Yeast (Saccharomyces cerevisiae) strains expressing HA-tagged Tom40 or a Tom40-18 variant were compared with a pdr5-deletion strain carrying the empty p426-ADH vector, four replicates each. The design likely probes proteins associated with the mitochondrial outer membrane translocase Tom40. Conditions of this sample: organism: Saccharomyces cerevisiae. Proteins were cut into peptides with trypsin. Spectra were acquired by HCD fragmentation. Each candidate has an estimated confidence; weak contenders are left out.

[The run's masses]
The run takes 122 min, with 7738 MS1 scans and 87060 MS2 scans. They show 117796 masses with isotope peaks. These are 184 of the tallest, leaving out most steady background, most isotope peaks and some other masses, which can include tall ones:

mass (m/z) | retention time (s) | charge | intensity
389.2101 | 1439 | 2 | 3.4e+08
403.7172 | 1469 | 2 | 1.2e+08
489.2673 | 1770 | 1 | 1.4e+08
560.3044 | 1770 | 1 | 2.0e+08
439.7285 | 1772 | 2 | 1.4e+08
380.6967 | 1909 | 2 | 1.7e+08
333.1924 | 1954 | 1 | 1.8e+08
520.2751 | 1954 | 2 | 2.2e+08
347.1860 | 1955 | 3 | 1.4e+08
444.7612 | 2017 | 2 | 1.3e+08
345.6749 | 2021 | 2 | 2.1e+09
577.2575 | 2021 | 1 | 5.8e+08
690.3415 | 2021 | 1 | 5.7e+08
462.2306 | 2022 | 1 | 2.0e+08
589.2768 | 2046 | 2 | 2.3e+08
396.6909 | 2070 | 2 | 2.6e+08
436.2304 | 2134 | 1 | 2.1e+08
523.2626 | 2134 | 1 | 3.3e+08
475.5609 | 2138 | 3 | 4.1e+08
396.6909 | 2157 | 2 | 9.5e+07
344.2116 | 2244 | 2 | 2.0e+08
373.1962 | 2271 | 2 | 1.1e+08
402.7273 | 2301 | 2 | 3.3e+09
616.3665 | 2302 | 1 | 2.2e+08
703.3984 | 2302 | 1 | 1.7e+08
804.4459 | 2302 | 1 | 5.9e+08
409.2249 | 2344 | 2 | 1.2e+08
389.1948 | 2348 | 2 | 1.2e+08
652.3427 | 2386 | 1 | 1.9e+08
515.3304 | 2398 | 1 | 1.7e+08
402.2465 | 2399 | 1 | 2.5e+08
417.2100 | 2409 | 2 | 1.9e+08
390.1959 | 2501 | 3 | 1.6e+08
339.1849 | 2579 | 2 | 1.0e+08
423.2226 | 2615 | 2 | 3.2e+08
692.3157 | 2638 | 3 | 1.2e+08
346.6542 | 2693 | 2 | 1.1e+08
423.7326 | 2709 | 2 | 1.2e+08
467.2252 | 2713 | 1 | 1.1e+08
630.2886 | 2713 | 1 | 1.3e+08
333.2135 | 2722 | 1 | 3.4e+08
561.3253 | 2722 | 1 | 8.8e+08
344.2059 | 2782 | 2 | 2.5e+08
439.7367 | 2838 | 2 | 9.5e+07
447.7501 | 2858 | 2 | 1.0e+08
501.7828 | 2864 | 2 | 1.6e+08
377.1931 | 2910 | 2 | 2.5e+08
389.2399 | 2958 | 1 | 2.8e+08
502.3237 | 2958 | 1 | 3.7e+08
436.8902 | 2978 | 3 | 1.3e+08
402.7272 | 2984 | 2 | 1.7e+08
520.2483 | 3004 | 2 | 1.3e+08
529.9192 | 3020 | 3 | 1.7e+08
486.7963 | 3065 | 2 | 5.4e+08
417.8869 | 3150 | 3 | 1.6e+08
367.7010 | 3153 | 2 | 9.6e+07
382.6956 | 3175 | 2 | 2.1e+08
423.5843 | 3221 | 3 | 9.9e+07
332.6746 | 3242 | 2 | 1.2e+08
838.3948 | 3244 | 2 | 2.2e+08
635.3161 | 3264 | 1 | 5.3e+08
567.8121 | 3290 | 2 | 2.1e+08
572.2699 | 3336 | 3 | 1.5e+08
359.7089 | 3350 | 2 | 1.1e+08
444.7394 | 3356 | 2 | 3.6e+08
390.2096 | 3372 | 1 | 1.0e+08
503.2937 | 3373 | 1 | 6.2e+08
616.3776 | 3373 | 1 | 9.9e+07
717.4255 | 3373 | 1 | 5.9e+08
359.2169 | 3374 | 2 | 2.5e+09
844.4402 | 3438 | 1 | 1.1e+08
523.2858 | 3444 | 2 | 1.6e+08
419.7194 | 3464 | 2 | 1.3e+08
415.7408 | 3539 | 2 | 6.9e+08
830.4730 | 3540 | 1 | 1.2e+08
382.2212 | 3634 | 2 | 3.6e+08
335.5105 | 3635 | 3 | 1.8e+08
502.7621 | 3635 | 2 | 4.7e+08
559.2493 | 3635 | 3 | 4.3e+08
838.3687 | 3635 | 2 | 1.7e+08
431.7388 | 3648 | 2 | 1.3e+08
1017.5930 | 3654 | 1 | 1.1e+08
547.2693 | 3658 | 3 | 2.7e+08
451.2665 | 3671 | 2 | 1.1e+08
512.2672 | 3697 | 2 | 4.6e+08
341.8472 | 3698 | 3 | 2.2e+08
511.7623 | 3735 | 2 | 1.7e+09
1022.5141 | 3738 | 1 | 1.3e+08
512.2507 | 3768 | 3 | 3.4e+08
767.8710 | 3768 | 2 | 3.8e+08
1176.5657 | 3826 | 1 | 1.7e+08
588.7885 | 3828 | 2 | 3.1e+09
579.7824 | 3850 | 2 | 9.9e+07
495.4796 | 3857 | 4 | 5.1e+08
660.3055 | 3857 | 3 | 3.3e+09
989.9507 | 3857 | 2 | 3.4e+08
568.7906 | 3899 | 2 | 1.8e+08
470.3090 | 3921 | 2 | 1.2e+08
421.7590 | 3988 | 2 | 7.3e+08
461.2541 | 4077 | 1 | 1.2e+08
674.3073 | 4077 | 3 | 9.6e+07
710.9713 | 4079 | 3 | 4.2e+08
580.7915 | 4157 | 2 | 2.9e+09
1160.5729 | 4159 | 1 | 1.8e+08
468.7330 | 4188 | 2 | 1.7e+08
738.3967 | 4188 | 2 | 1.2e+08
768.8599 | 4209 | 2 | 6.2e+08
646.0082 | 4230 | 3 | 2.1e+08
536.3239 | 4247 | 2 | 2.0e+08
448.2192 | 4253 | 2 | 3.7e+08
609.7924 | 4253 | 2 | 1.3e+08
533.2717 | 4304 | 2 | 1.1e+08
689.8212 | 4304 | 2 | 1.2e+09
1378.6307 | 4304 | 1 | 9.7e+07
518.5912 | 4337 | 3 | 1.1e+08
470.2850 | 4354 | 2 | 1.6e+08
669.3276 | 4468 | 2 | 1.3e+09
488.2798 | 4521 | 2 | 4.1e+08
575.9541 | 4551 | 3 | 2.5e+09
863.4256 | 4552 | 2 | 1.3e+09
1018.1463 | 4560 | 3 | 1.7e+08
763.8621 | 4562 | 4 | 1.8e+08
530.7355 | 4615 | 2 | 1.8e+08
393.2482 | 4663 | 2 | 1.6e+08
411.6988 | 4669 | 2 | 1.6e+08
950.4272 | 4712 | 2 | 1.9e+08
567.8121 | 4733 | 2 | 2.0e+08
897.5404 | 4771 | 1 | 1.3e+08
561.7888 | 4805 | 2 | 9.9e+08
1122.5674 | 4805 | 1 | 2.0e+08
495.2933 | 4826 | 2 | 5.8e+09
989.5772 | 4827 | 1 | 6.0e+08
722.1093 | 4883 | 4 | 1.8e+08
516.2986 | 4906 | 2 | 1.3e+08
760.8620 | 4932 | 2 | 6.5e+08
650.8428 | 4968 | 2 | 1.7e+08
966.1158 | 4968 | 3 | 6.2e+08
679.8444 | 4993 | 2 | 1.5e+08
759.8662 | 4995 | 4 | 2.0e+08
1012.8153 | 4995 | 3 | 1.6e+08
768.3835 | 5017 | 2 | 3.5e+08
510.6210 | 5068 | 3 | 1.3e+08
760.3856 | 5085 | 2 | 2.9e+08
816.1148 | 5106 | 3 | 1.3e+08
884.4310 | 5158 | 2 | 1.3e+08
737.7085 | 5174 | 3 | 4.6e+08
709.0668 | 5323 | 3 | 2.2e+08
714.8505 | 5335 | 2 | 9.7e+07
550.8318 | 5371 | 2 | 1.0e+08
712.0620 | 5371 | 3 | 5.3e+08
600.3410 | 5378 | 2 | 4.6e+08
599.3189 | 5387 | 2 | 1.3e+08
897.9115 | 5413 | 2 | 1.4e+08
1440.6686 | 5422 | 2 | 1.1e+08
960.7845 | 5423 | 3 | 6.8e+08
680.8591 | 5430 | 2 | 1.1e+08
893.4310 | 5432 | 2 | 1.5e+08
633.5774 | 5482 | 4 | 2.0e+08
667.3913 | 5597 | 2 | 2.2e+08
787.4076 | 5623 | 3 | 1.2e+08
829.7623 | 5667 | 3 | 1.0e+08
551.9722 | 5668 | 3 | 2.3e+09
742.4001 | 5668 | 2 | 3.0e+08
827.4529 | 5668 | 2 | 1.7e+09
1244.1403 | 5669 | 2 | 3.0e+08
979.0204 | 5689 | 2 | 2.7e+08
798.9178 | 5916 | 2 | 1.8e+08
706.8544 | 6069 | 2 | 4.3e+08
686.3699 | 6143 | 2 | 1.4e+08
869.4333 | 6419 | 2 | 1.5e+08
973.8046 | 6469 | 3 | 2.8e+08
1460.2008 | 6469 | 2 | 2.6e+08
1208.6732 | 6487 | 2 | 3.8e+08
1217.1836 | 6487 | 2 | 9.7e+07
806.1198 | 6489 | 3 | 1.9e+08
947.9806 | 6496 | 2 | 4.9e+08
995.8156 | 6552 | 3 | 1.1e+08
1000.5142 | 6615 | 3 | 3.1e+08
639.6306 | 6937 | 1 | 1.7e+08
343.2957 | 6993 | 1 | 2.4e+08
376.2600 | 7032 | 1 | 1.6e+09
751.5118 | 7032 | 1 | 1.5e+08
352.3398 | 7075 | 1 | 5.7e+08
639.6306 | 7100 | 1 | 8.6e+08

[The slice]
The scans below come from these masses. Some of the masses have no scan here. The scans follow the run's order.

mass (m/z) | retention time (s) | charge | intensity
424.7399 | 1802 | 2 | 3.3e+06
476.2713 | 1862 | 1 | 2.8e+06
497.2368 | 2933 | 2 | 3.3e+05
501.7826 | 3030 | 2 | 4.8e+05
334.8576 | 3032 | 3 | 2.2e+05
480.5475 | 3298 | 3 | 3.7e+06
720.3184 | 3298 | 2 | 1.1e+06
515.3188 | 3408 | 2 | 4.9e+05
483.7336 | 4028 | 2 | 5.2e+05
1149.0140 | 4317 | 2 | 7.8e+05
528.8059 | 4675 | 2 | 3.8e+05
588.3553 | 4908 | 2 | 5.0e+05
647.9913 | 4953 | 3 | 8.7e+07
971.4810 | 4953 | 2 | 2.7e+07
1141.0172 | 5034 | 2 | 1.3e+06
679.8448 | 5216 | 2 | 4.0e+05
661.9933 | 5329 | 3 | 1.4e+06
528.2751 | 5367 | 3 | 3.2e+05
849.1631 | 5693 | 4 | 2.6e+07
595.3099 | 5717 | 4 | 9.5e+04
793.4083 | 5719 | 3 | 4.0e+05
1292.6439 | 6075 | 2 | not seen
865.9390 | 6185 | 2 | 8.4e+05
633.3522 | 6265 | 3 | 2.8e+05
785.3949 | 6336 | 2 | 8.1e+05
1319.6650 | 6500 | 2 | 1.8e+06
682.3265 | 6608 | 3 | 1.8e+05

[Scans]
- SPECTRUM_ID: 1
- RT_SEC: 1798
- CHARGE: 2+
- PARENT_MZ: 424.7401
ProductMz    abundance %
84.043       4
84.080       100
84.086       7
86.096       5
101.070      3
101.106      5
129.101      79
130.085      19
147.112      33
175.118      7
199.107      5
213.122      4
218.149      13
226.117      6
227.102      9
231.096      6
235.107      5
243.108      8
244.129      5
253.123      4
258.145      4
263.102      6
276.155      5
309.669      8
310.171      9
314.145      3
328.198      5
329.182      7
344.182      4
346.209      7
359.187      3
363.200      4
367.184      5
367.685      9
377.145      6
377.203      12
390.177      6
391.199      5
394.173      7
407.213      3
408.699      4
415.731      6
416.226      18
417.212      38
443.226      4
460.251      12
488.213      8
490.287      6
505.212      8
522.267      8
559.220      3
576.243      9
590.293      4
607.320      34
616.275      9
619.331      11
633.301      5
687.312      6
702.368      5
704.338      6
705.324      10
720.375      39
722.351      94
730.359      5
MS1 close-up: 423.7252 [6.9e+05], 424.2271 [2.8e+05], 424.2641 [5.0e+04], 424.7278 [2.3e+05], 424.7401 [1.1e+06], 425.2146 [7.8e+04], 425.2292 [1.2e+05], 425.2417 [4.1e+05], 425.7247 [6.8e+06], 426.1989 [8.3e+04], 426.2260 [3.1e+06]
What it could be:
1. KTEITEK | 99%
Fragment assignments: 84.043 (Imm-E-H2O), 84.080 (Imm-K-NH3), 86.096 (Imm-L/I), 101.106 (a1), 129.101 (y1-H2O), 130.085 (y1-NH3), 147.112 (y1), 213.122 (b2-NH3), 258.145 (y2-H2O), 276.155 (y2), 310.171 (y5²⁺), 344.182 (internal-TEI), 359.187 (b3), 377.203 (y3), 415.731 (prec-H2O²⁺), 416.226 (prec-NH3²⁺), 490.287 (y4), 619.331 (y5), 702.368 (b6), 720.375 (y6)
Probably co-isolated: KDFNQAK [z=2] - 218.149 (y2), 244.129 (b2), 346.209 (y3), 391.199 (b3), 460.251 (y4), 607.320 (y5), 633.301 (b5), 704.338 (b6), 722.351 (y6)

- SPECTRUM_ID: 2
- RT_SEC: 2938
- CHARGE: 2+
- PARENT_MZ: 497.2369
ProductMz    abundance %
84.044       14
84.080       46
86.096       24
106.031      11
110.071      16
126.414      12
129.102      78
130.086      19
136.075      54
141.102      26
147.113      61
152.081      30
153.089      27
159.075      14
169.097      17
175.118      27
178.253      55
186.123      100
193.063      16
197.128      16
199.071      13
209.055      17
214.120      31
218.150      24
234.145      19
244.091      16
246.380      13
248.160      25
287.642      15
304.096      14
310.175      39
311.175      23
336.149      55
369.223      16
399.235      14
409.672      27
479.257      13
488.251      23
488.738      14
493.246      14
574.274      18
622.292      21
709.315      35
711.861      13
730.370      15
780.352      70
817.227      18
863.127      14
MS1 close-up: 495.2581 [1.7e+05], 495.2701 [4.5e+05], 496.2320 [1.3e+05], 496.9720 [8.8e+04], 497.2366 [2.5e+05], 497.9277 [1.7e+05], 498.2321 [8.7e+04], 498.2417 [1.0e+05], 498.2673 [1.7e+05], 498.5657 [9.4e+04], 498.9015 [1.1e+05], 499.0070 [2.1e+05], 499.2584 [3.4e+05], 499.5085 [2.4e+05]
What it could be:
1. NVASEMNTK | 95%
Fragment assignments: 84.044 (Imm-E-H2O), 84.080 (Imm-K-NH3), 129.102 (y1-H2O), 130.086 (y1-NH3), 147.113 (y1), 186.123 (a2), 214.120 (b2), 248.160 (y2), 493.246 (y4), 622.292 (y5), 709.315 (y6), 780.352 (y7)

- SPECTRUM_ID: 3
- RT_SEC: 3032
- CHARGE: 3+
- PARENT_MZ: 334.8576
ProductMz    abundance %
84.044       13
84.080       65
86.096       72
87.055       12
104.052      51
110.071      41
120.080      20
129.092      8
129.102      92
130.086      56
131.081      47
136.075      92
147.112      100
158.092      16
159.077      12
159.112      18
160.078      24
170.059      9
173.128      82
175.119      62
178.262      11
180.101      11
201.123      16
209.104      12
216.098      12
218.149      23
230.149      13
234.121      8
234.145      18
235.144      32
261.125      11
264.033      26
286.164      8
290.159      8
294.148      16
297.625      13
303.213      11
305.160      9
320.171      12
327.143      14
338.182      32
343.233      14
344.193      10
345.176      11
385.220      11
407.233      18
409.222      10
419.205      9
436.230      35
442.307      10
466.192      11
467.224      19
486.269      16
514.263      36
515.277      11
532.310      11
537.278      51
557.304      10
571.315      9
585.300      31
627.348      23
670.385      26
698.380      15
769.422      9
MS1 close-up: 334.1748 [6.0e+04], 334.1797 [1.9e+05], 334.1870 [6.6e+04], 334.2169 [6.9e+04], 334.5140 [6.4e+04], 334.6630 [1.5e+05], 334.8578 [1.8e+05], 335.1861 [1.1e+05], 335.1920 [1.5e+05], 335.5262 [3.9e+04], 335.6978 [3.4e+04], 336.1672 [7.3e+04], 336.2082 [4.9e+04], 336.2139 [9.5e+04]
What it could be:
1. KTKGPDAASK | 98%
Fragment assignments: 84.080 (Imm-K-NH3), 129.102 (y1-H2O), 130.086 (y1-NH3), 147.112 (y1), 180.101 (y4-NH3²⁺), 230.149 (b2), 234.145 (y2), 385.220 (b8²⁺), 627.348 (b6), 670.385 (a7), 698.380 (b7), 769.422 (b8)

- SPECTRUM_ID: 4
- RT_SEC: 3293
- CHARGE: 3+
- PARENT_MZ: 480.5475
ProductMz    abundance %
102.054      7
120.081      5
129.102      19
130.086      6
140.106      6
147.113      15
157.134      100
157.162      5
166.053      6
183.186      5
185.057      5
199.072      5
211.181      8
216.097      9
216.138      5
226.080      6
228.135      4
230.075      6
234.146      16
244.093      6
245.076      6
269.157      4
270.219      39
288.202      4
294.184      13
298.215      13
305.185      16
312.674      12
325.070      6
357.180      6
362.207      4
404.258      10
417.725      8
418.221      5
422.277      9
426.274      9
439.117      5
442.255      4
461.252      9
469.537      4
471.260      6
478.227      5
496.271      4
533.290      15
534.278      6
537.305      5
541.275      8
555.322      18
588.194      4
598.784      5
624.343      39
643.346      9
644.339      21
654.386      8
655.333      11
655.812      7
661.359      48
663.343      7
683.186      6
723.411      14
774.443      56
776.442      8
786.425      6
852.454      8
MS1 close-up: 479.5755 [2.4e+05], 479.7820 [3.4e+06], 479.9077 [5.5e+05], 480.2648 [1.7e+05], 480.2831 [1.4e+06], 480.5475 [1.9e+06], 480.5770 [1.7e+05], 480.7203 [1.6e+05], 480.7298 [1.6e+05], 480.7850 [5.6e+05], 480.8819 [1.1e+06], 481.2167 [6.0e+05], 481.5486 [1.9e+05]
What it could be:
1. NEDNDEVSDKFK | 99%
Fragment assignments: 102.054 (Imm-E), 120.081 (Imm-F), 129.102 (y1-H2O), 130.086 (y1-NH3), 147.113 (y1), 216.097 (a2), 226.080 (b2-H2O), 244.093 (b2), 269.157 (y4²⁺), 294.184 (y2), 312.674 (y5²⁺), 362.207 (y6²⁺), 417.725 (y7-H2O²⁺), 418.221 (y7-NH3²⁺), 422.277 (y3), 537.305 (y4), 541.275 (y9²⁺), 588.194 (b5), 598.784 (y10²⁺), 624.343 (y5), 723.411 (y6), 852.454 (y7)

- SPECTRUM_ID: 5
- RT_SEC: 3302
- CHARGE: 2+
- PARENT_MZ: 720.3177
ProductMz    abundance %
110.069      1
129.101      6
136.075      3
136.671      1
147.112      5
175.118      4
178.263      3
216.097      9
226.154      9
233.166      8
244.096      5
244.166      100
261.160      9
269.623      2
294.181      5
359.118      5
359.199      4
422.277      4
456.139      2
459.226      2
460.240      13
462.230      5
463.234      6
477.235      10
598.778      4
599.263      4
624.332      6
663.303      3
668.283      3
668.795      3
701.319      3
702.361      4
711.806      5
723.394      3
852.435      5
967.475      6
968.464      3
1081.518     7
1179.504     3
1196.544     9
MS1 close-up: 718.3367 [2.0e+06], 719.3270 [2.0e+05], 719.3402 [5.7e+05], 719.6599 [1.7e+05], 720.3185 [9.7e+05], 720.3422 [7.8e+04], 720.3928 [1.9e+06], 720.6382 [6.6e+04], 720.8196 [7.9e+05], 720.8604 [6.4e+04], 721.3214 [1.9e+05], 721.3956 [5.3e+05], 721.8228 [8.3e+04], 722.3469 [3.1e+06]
Same neutral mass as scan 4, at another charge and at about the same time. The peaks in common include that scan's b2, y1, y2, y3, y5, y6, y7 and y10²⁺.
What it could be:
1. NEDNDEVSDKFK | 99%
Fragment assignments: 129.101 (y1-H2O), 147.112 (y1), 216.097 (a2), 244.096 (b2), 294.181 (y2), 359.118 (b3), 422.277 (y3), 456.139 (b4-NH3), 598.778 (y10²⁺), 624.332 (y5), 663.303 (y11²⁺), 711.806 (prec-NH3²⁺), 723.394 (y6), 852.435 (y7), 967.475 (y8), 1081.518 (y9), 1179.504 (y10-NH3), 1196.544 (y10)

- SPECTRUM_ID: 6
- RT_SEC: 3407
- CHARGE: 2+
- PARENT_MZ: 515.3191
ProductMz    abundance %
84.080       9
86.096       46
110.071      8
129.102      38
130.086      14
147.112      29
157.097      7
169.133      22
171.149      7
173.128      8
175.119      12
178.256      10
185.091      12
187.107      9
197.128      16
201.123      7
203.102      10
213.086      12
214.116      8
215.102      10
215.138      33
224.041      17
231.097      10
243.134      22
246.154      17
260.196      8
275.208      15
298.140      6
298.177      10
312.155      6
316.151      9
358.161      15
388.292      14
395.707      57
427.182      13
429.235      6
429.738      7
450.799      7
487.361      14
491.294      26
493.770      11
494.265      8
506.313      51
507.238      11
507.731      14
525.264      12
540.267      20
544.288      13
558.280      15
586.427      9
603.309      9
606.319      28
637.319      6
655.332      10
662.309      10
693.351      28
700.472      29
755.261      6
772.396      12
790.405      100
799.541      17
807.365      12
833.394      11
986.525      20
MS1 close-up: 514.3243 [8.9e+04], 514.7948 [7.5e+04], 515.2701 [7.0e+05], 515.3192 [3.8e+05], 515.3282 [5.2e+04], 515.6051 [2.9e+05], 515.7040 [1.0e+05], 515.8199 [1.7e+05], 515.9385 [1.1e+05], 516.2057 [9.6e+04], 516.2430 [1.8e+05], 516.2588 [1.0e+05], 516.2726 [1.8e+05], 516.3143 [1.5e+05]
What it could be:
1. ETVNVVLKK | 99%
Fragment assignments: 84.080 (Imm-K-NH3), 86.096 (Imm-L/I), 129.102 (y1-H2O), 130.086 (y1-NH3), 147.112 (y1), 203.102 (a2), 213.086 (b2-H2O), 231.097 (b2), 275.208 (y2), 312.155 (b3-H2O), 388.292 (y3), 427.182 (b4-NH3), 450.799 (y8²⁺), 487.361 (y4), 506.313 (prec-H2O²⁺), 525.264 (b5-H2O), 586.427 (y5), 700.472 (y6), 799.541 (y7)

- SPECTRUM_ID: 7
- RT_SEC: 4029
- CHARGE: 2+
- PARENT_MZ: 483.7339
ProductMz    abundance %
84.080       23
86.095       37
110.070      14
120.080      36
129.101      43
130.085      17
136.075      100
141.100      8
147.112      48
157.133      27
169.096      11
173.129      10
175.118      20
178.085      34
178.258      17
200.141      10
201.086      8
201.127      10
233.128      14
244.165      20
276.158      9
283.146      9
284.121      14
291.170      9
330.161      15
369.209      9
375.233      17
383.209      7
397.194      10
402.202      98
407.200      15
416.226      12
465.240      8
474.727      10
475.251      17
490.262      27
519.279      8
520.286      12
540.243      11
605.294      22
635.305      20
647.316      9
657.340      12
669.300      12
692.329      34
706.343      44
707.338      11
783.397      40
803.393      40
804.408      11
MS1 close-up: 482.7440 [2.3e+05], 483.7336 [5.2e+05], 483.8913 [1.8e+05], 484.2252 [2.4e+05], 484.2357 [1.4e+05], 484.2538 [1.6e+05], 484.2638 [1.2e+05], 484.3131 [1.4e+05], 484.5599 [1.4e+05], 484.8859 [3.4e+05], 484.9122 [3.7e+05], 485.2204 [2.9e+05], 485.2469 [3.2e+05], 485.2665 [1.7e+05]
What it could be:
1. YPADIMEK | 99%
Fragment assignments: 84.080 (Imm-K-NH3), 86.095 (Imm-L/I), 129.101 (y1-H2O), 130.085 (y1-NH3), 136.075 (Imm-Y), 147.112 (y1), 169.096 (internal-PA), 233.128 (a2), 276.158 (y2), 402.202 (y7²⁺), 407.200 (y3), 474.727 (prec-H2O²⁺), 520.286 (y4), 635.305 (y5), 706.343 (y6), 803.393 (y7)

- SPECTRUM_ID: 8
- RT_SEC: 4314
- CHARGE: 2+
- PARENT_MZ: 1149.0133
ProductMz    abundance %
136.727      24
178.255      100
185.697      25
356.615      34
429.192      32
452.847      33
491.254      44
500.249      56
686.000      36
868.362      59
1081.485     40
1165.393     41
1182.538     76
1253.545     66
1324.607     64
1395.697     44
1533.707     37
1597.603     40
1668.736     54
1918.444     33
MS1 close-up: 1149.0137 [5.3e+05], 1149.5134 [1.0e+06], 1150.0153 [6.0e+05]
What it could be:
1. SINNAEADSAAATAAAETM[Oxidation]TQDK | 90%
Fragment assignments: 491.254 (y4), 500.249 (b5), 868.362 (y7), 1081.485 (y10), 1182.538 (y11), 1253.545 (y12), 1324.607 (y13), 1533.707 (y16-CH4SO), 1668.736 (y17)

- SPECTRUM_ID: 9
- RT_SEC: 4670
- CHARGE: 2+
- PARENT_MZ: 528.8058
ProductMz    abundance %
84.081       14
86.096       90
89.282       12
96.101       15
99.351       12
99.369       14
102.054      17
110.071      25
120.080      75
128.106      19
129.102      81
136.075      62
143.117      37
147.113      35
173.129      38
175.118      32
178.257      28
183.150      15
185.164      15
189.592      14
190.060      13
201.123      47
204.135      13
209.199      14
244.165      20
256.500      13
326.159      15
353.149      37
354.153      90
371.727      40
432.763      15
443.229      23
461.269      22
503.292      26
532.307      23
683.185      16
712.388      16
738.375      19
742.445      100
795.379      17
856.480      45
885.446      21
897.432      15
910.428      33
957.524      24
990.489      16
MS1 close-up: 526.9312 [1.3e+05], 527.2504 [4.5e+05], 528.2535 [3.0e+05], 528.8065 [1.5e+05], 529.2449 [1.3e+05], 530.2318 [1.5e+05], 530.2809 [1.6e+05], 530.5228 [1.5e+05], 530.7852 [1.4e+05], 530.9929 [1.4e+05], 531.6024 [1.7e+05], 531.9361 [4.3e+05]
What it could be:
1. VTNPLASLNK | 99%
Fragment assignments: 84.081 (Imm-K-NH3), 86.096 (Imm-L/I), 129.102 (y1-H2O), 147.113 (y1), 173.129 (a2), 201.123 (b2), 371.727 (y7²⁺), 461.269 (y4), 532.307 (y5), 742.445 (y7), 856.480 (y8), 957.524 (y9)

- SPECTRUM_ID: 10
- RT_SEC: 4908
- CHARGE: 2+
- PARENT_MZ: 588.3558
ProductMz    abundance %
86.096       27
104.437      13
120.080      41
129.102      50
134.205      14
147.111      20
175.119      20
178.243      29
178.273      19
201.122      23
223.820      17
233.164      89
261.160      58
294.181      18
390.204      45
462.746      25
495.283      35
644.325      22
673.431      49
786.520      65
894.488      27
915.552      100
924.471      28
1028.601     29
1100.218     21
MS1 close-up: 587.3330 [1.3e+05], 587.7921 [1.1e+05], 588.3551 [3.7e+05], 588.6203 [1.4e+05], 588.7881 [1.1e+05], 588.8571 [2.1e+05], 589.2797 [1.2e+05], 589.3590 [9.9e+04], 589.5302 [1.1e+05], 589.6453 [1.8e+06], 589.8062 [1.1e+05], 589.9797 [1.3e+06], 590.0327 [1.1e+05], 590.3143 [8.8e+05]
What it could be:
1. FLEIGVELKK | 90%
Fragment assignments: 86.096 (Imm-L/I), 120.080 (Imm-F), 129.102 (y1-H2O), 147.111 (y1), 233.164 (a2), 261.160 (b2), 390.204 (b3), 673.431 (y6), 786.520 (y7), 915.552 (y8)

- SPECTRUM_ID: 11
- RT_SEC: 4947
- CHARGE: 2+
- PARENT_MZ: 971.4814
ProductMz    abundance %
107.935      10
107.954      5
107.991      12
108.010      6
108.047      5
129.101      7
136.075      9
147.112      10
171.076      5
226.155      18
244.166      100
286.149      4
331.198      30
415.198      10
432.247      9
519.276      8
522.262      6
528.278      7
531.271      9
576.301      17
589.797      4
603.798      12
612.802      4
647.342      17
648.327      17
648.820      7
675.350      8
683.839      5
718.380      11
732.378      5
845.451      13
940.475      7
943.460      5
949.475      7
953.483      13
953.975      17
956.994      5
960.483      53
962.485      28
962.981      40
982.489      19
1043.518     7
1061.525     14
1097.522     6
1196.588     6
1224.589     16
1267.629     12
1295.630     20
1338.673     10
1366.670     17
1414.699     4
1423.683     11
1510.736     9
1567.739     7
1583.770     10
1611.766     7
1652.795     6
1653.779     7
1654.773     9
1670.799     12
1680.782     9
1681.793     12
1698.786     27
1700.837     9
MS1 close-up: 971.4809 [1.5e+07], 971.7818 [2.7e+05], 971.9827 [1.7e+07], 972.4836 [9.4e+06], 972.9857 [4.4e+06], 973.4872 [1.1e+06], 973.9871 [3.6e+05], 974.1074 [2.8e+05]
What it could be:
1. REEIFGLDTYAAGSTSPK | 99%
Fragment assignments: 129.101 (y1-H2O), 136.075 (Imm-Y), 147.112 (y1), 226.155 (y2-H2O), 244.166 (y2), 286.149 (b2), 331.198 (y3), 415.198 (b3), 432.247 (y4), 519.276 (y5), 522.262 (b9-H2O²⁺), 528.278 (b4), 531.271 (b9²⁺), 576.301 (y6), 603.798 (b10-H2O²⁺), 612.802 (b10²⁺), 647.342 (y7), 648.327 (b11²⁺), 675.350 (b5), 683.839 (b12²⁺), 718.380 (y8), 732.378 (b6), 845.451 (b7), 943.460 (b8-NH3), 960.483 (b8), 962.485 (prec-H2O²⁺), 962.981 (prec-NH3²⁺), 982.489 (y10), 1043.518 (b9-H2O), 1061.525 (b9), 1097.522 (y11), 1224.589 (b10), 1267.629 (y13), 1295.630 (b11), 1338.673 (a12), 1366.670 (b12), 1414.699 (y14), 1423.683 (b13), 1510.736 (b14), 1583.770 (a15), 1611.766 (b15), 1670.799 (a16), 1680.782 (b16-H2O), 1681.793 (b16-NH3), 1698.786 (b16)

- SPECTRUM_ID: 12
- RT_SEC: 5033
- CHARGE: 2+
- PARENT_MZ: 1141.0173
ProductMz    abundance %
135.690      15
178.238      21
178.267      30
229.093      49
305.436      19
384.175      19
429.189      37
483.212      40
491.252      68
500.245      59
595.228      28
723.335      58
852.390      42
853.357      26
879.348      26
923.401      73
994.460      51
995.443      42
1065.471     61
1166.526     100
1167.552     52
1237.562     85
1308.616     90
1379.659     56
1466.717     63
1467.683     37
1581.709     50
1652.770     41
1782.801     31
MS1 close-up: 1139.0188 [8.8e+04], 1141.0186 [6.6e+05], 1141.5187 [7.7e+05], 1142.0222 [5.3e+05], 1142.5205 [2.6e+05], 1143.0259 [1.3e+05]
Against scan 8, this peptide measures about 15.99 Da lighter. The peaks in common include scan 8's b5 and y4. Shifted by that mass: that scan's y7 to 852.390, y10 to 1065.471, y11 to 1166.526, y12 to 1237.562, y13 to 1308.616.
What it could be:
1. SINNAEADSAAATAAAETMTQDK | 99%
Fragment assignments: 229.093 (internal-NN), 483.212 (b5-NH3), 491.252 (y4), 500.245 (b5), 723.335 (y6), 852.390 (y7), 923.401 (y8), 994.460 (y9), 1065.471 (y10), 1166.526 (y11), 1237.562 (y12), 1308.616 (y13), 1379.659 (y14), 1581.709 (y16), 1652.770 (y17)

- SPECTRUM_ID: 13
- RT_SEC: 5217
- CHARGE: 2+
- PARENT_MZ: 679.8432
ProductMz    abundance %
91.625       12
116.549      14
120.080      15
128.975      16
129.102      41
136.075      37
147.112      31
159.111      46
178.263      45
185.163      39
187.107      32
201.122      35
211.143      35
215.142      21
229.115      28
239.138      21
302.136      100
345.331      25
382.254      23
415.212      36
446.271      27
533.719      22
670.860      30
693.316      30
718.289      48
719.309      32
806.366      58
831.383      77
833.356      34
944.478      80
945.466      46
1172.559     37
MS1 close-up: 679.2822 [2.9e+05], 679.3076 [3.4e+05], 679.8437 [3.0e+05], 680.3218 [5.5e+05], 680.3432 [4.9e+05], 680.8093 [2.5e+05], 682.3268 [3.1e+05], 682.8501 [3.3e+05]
What it could be:
1. SVDILLEMC[+71.0371]HK | 90%
Fragment assignments: 129.102 (y1-H2O), 147.112 (y1), 159.111 (a2), 187.107 (b2), 302.136 (b3), 415.212 (b4), 718.289 (y5), 831.383 (y6), 944.478 (y7), 1172.559 (y9)

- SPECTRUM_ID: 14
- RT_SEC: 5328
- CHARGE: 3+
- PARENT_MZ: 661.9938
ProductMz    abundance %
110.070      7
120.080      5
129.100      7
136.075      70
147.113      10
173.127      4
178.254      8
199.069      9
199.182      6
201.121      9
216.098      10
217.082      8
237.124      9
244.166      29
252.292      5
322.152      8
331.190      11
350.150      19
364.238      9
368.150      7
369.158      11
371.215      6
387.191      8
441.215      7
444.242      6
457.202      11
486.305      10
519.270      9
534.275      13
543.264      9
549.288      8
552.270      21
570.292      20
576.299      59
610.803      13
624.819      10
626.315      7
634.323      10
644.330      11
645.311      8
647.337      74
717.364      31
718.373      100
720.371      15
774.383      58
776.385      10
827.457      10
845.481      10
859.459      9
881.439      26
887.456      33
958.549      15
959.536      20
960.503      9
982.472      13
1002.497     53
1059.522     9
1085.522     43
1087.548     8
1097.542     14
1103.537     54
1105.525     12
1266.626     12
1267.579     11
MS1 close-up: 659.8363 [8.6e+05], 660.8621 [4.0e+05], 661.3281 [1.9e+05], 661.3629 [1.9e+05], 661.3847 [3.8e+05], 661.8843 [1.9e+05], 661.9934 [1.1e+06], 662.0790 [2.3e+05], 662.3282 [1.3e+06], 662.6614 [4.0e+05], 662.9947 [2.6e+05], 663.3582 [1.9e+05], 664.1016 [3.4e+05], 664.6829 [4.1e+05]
Against scan 11, the neutral mass is about 42.01 Da heavier. The peaks in common include scan 11's y1, y2, y5, y6, y7, y8 and y10. Moved by the same mass: that scan's b3 to 457.202, b4 to 570.292, b5 to 717.364, b6 to 774.383, b7 to 887.456.
What it could be:
1. [Acetyl]-REEIFGLDTYAAGSTSPK | 50%
Fragment assignments: 120.080 (Imm-F), 136.075 (Imm-Y), 147.113 (y1), 199.069 (internal-DT-H2O), 216.098 (internal-AGS), 217.082 (internal-DT), 244.166 (y2), 441.215 (y9²⁺), 444.242 (b7²⁺), 457.202 (b3), 519.270 (y5), 543.264 (b9-H2O²⁺), 552.270 (b9²⁺), 570.292 (b4), 576.299 (y6), 634.323 (y13²⁺), 647.337 (y7), 717.364 (b5), 718.373 (y8), 774.383 (b6), 881.439 (y9), 887.456 (b7), 982.472 (y10), 1002.497 (b8), 1085.522 (b9-H2O), 1103.537 (b9)

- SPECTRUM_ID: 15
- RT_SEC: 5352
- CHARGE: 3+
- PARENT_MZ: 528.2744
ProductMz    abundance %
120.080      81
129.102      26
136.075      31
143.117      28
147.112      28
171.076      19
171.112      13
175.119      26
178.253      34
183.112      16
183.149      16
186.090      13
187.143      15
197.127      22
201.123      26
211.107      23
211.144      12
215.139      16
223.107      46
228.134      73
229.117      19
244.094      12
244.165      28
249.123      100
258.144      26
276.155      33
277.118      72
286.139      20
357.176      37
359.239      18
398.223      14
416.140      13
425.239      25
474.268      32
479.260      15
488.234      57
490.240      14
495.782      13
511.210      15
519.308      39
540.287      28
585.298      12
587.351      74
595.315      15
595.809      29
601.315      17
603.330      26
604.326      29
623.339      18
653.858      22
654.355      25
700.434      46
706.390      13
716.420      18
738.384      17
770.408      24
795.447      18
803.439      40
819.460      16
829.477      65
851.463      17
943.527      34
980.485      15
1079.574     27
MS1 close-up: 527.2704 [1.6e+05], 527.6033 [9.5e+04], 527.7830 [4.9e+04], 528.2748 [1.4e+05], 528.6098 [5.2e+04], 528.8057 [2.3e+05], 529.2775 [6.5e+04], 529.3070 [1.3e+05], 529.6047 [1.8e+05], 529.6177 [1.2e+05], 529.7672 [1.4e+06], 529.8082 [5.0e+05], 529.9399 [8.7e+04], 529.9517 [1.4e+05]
What it could be:
1. FEVQVEIHLPDEK | 99%
Fragment assignments: 120.080 (Imm-F), 129.102 (y1-H2O), 147.112 (y1), 249.123 (a2), 258.144 (y2-H2O), 276.155 (y2), 277.118 (b2), 479.260 (internal-VEIH), 488.234 (y4), 540.287 (y9²⁺), 585.298 (b5-H2O), 595.315 (y10-H2O²⁺), 595.809 (y10-NH3²⁺), 601.315 (y5), 604.326 (y10²⁺), 653.858 (y11²⁺), 654.355 (y11²⁺ M+1), 738.384 (y6), 851.463 (y7), 980.485 (y8), 1079.574 (y9)
Probably co-isolated: LNELLDAIR [z=2] - 175.119 (y1), 228.134 (b2), 357.176 (b3), 359.239 (y3), 474.268 (y4), 587.351 (y5), 700.434 (y6), 829.477 (y7)

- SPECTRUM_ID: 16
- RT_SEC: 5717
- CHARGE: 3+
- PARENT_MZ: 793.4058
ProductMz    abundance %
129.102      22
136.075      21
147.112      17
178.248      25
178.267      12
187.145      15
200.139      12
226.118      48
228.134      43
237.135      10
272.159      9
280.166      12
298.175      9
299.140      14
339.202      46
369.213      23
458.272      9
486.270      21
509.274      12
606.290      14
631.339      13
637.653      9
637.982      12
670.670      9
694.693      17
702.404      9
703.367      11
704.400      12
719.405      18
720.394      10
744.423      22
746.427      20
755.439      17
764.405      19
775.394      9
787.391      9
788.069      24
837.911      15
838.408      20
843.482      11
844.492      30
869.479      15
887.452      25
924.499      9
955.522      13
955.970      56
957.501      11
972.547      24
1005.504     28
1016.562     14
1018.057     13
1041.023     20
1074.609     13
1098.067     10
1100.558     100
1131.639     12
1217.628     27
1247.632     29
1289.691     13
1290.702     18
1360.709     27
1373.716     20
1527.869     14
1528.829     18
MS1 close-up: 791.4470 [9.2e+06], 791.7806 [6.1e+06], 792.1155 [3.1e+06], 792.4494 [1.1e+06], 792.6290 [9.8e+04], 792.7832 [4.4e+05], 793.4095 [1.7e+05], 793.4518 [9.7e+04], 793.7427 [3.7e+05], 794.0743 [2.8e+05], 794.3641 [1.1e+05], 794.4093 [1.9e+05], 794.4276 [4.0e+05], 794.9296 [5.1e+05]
What it could be:
1. SPLAVHVVNVLGGREEDGWSEK | 90%
Fragment assignments: 129.102 (y1-H2O), 147.112 (y1), 228.134 (internal-LGG), 280.166 (b3-H2O), 298.175 (b3), 369.213 (b4), 606.290 (y5), 704.400 (b7), 787.391 (prec-H2O³⁺), 837.911 (y15²⁺), 838.408 (y15²⁺ M+1), 887.452 (y16²⁺), 955.970 (y17²⁺), 1005.504 (y18²⁺), 1041.023 (y19²⁺), 1528.829 (b15)

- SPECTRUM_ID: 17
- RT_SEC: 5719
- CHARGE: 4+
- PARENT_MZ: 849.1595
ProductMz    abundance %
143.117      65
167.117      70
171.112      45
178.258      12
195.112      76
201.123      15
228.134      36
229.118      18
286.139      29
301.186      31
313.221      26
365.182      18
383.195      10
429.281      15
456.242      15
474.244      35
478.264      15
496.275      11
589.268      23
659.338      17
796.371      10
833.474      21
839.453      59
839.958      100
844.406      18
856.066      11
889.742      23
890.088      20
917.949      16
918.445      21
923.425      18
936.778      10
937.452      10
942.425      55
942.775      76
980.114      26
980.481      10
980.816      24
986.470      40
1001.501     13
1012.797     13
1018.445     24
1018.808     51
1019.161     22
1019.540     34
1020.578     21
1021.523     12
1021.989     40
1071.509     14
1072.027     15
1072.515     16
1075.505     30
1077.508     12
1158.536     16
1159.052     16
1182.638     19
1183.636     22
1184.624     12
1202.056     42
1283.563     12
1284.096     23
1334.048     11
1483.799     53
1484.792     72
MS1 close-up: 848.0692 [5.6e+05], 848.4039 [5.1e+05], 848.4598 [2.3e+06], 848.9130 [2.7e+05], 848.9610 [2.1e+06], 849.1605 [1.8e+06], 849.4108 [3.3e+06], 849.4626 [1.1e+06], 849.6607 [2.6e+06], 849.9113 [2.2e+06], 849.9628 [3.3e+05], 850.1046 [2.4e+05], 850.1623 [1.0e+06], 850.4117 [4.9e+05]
What it could be: none found

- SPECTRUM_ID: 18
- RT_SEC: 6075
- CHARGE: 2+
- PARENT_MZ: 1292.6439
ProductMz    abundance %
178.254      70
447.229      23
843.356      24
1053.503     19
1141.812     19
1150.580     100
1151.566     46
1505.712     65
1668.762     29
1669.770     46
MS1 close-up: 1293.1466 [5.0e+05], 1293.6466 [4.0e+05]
What it could be:
1. LFDAIVTGVYPEEPPLGGGSSTSYK | 60%
Fragment assignments: 447.229 (b4), 1053.503 (y11), 1150.580 (y12), 1505.712 (y15), 1668.762 (y16), 1669.770 (y16 M+1)

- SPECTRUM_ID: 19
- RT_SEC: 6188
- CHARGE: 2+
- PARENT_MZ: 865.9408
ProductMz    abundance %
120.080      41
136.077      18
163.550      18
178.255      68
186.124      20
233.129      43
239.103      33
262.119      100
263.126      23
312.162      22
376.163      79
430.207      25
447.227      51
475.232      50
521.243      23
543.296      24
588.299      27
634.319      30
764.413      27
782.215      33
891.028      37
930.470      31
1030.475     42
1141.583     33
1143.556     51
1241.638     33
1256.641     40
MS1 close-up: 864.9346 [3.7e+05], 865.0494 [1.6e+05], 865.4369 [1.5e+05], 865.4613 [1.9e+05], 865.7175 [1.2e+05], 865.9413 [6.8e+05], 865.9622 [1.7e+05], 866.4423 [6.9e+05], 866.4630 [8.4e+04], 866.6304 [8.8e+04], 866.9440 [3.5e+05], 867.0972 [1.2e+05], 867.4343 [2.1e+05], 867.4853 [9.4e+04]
What it could be:
1. FNNVLLTADKFASAGY | 90%
Fragment assignments: 120.080 (Imm-F), 136.077 (Imm-Y), 239.103 (y2), 262.119 (b2), 376.163 (b3), 475.232 (b4), 1030.475 (y10), 1143.556 (y11), 1256.641 (y12)

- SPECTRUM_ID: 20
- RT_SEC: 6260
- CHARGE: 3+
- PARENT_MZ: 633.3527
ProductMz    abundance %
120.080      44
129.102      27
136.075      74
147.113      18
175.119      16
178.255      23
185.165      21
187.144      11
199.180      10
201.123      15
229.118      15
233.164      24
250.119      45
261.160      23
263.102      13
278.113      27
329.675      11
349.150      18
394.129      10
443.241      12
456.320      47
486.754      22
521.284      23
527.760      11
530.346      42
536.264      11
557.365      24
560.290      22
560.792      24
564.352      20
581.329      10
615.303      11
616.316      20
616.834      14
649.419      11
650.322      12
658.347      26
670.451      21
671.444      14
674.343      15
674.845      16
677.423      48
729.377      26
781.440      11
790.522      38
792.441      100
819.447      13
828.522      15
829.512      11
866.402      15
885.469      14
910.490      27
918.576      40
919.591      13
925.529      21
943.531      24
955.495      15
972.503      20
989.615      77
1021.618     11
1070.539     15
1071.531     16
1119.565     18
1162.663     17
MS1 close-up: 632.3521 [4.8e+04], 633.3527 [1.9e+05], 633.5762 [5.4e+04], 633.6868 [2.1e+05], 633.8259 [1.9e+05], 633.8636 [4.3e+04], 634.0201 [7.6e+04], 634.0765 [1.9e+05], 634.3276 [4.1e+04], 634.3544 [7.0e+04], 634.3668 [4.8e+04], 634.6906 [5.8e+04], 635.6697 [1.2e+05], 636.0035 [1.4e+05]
What it could be:
1. RLFLFDYDGTLTPIVK | 99%
Fragment assignments: 120.080 (Imm-F), 129.102 (y1-H2O), 136.075 (Imm-Y), 147.113 (y1), 456.320 (y4), 530.346 (b4), 557.365 (y5), 649.419 (a5), 670.451 (y6), 677.423 (b5), 792.441 (b6), 828.522 (y8), 925.529 (y9-H2O), 955.495 (b7), 1070.539 (b8)
Probably co-isolated: LKDNHATYQLDLFSGVAHGFAAR [z=4] - 175.119 (y1), 521.284 (y5), 658.347 (y6), 729.377 (y7), 885.469 (y9), 972.503 (y10), 1119.565 (y11)

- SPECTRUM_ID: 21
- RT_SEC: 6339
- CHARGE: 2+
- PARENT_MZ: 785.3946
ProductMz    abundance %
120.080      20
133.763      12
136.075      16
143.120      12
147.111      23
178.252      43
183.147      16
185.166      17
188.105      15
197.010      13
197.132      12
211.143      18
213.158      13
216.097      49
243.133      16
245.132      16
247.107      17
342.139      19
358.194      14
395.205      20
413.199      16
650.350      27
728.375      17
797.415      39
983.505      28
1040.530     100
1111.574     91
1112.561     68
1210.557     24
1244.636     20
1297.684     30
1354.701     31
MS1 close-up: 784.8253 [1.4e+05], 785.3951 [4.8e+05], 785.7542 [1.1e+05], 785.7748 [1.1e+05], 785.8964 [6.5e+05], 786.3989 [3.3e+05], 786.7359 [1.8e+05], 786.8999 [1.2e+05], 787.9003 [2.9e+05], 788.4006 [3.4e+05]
What it could be:
1. NTGSVAGWFYQLAR | 99%
Fragment assignments: 120.080 (Imm-F), 136.075 (Imm-Y), 188.105 (a2), 216.097 (b2), 342.139 (b4-H2O), 650.350 (y5), 728.375 (y13²⁺), 797.415 (y6), 983.505 (y7), 1040.530 (y8), 1111.574 (y9), 1297.684 (y11), 1354.701 (y12)

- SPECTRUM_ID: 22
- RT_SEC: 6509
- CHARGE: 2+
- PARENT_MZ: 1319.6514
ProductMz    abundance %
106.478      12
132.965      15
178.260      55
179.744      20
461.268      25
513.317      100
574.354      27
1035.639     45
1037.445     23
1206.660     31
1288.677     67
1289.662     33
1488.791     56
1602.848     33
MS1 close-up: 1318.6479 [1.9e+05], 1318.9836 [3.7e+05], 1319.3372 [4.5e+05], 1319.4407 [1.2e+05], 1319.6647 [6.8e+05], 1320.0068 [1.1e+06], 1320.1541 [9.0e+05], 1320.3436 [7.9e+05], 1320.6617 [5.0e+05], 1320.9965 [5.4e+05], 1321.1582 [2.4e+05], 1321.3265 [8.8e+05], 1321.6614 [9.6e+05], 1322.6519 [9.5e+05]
What it could be:
1. DIGM[Oxidation]NFDDIISISGDENVILSNIK | 60%
Fragment assignments: 461.268 (y4), 574.354 (y5), 1037.445 (b9), 1288.677 (y12), 1488.791 (y14)

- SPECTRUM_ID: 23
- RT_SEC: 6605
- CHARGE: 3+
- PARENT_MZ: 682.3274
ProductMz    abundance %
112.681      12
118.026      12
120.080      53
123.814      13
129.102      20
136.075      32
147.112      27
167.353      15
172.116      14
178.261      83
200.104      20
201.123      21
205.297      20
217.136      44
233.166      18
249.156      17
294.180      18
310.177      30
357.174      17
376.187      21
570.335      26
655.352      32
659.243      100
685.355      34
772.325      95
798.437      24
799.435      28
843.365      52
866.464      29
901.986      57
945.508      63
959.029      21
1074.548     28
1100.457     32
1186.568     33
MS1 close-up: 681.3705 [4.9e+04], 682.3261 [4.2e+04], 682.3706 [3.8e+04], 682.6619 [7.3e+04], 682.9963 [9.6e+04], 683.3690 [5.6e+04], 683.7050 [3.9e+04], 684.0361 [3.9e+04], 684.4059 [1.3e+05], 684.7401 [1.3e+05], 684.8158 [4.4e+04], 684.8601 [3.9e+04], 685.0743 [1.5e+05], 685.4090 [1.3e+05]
What it could be:
1. HNYEDIAQEFIDFIYK | 99%
Fragment assignments: 120.080 (Imm-F), 129.102 (y1-H2O), 136.075 (Imm-Y), 147.112 (y1), 200.104 (internal-AQ), 310.177 (y2), 376.187 (internal-FID), 570.335 (y4), 659.243 (b5), 685.355 (y5), 772.325 (b6), 798.437 (y6), 843.365 (b7), 945.508 (y7), 1074.548 (y8), 1100.457 (b9)

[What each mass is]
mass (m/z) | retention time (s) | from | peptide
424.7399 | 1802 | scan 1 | KTEITEK
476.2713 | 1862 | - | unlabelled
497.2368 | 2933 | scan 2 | NVASEMNTK
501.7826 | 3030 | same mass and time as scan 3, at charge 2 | KTKGPDAASK
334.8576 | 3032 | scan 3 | KTKGPDAASK
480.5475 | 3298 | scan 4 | NEDNDEVSDKFK
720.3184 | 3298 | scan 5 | NEDNDEVSDKFK
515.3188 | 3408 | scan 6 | ETVNVVLKK
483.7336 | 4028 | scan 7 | YPADIMEK
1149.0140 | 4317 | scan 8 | SINNAEADSAAATAAAETM[Oxidation]TQDK
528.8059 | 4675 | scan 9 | VTNPLASLNK
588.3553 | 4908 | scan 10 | FLEIGVELKK
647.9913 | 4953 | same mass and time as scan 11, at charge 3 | REEIFGLDTYAAGSTSPK
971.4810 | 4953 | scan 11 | REEIFGLDTYAAGSTSPK
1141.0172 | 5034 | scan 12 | SINNAEADSAAATAAAETMTQDK
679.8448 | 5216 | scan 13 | SVDILLEMC[+71.0371]HK
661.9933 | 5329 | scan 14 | [Acetyl]-REEIFGLDTYAAGSTSPK (uncertain)
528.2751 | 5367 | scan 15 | FEVQVEIHLPDEK
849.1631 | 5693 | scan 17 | unlabelled
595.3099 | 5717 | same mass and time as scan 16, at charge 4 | SPLAVHVVNVLGGREEDGWSEK
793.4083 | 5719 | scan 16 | SPLAVHVVNVLGGREEDGWSEK
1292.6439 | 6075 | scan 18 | LFDAIVTGVYPEEPPLGGGSSTSYK (uncertain)
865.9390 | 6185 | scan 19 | FNNVLLTADKFASAGY
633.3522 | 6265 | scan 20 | RLFLFDYDGTLTPIVK
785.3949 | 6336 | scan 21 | NTGSVAGWFYQLAR
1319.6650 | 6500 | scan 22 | DIGM[Oxidation]NFDDIISISGDENVILSNIK (uncertain)
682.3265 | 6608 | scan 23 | HNYEDIAQEFIDFIYK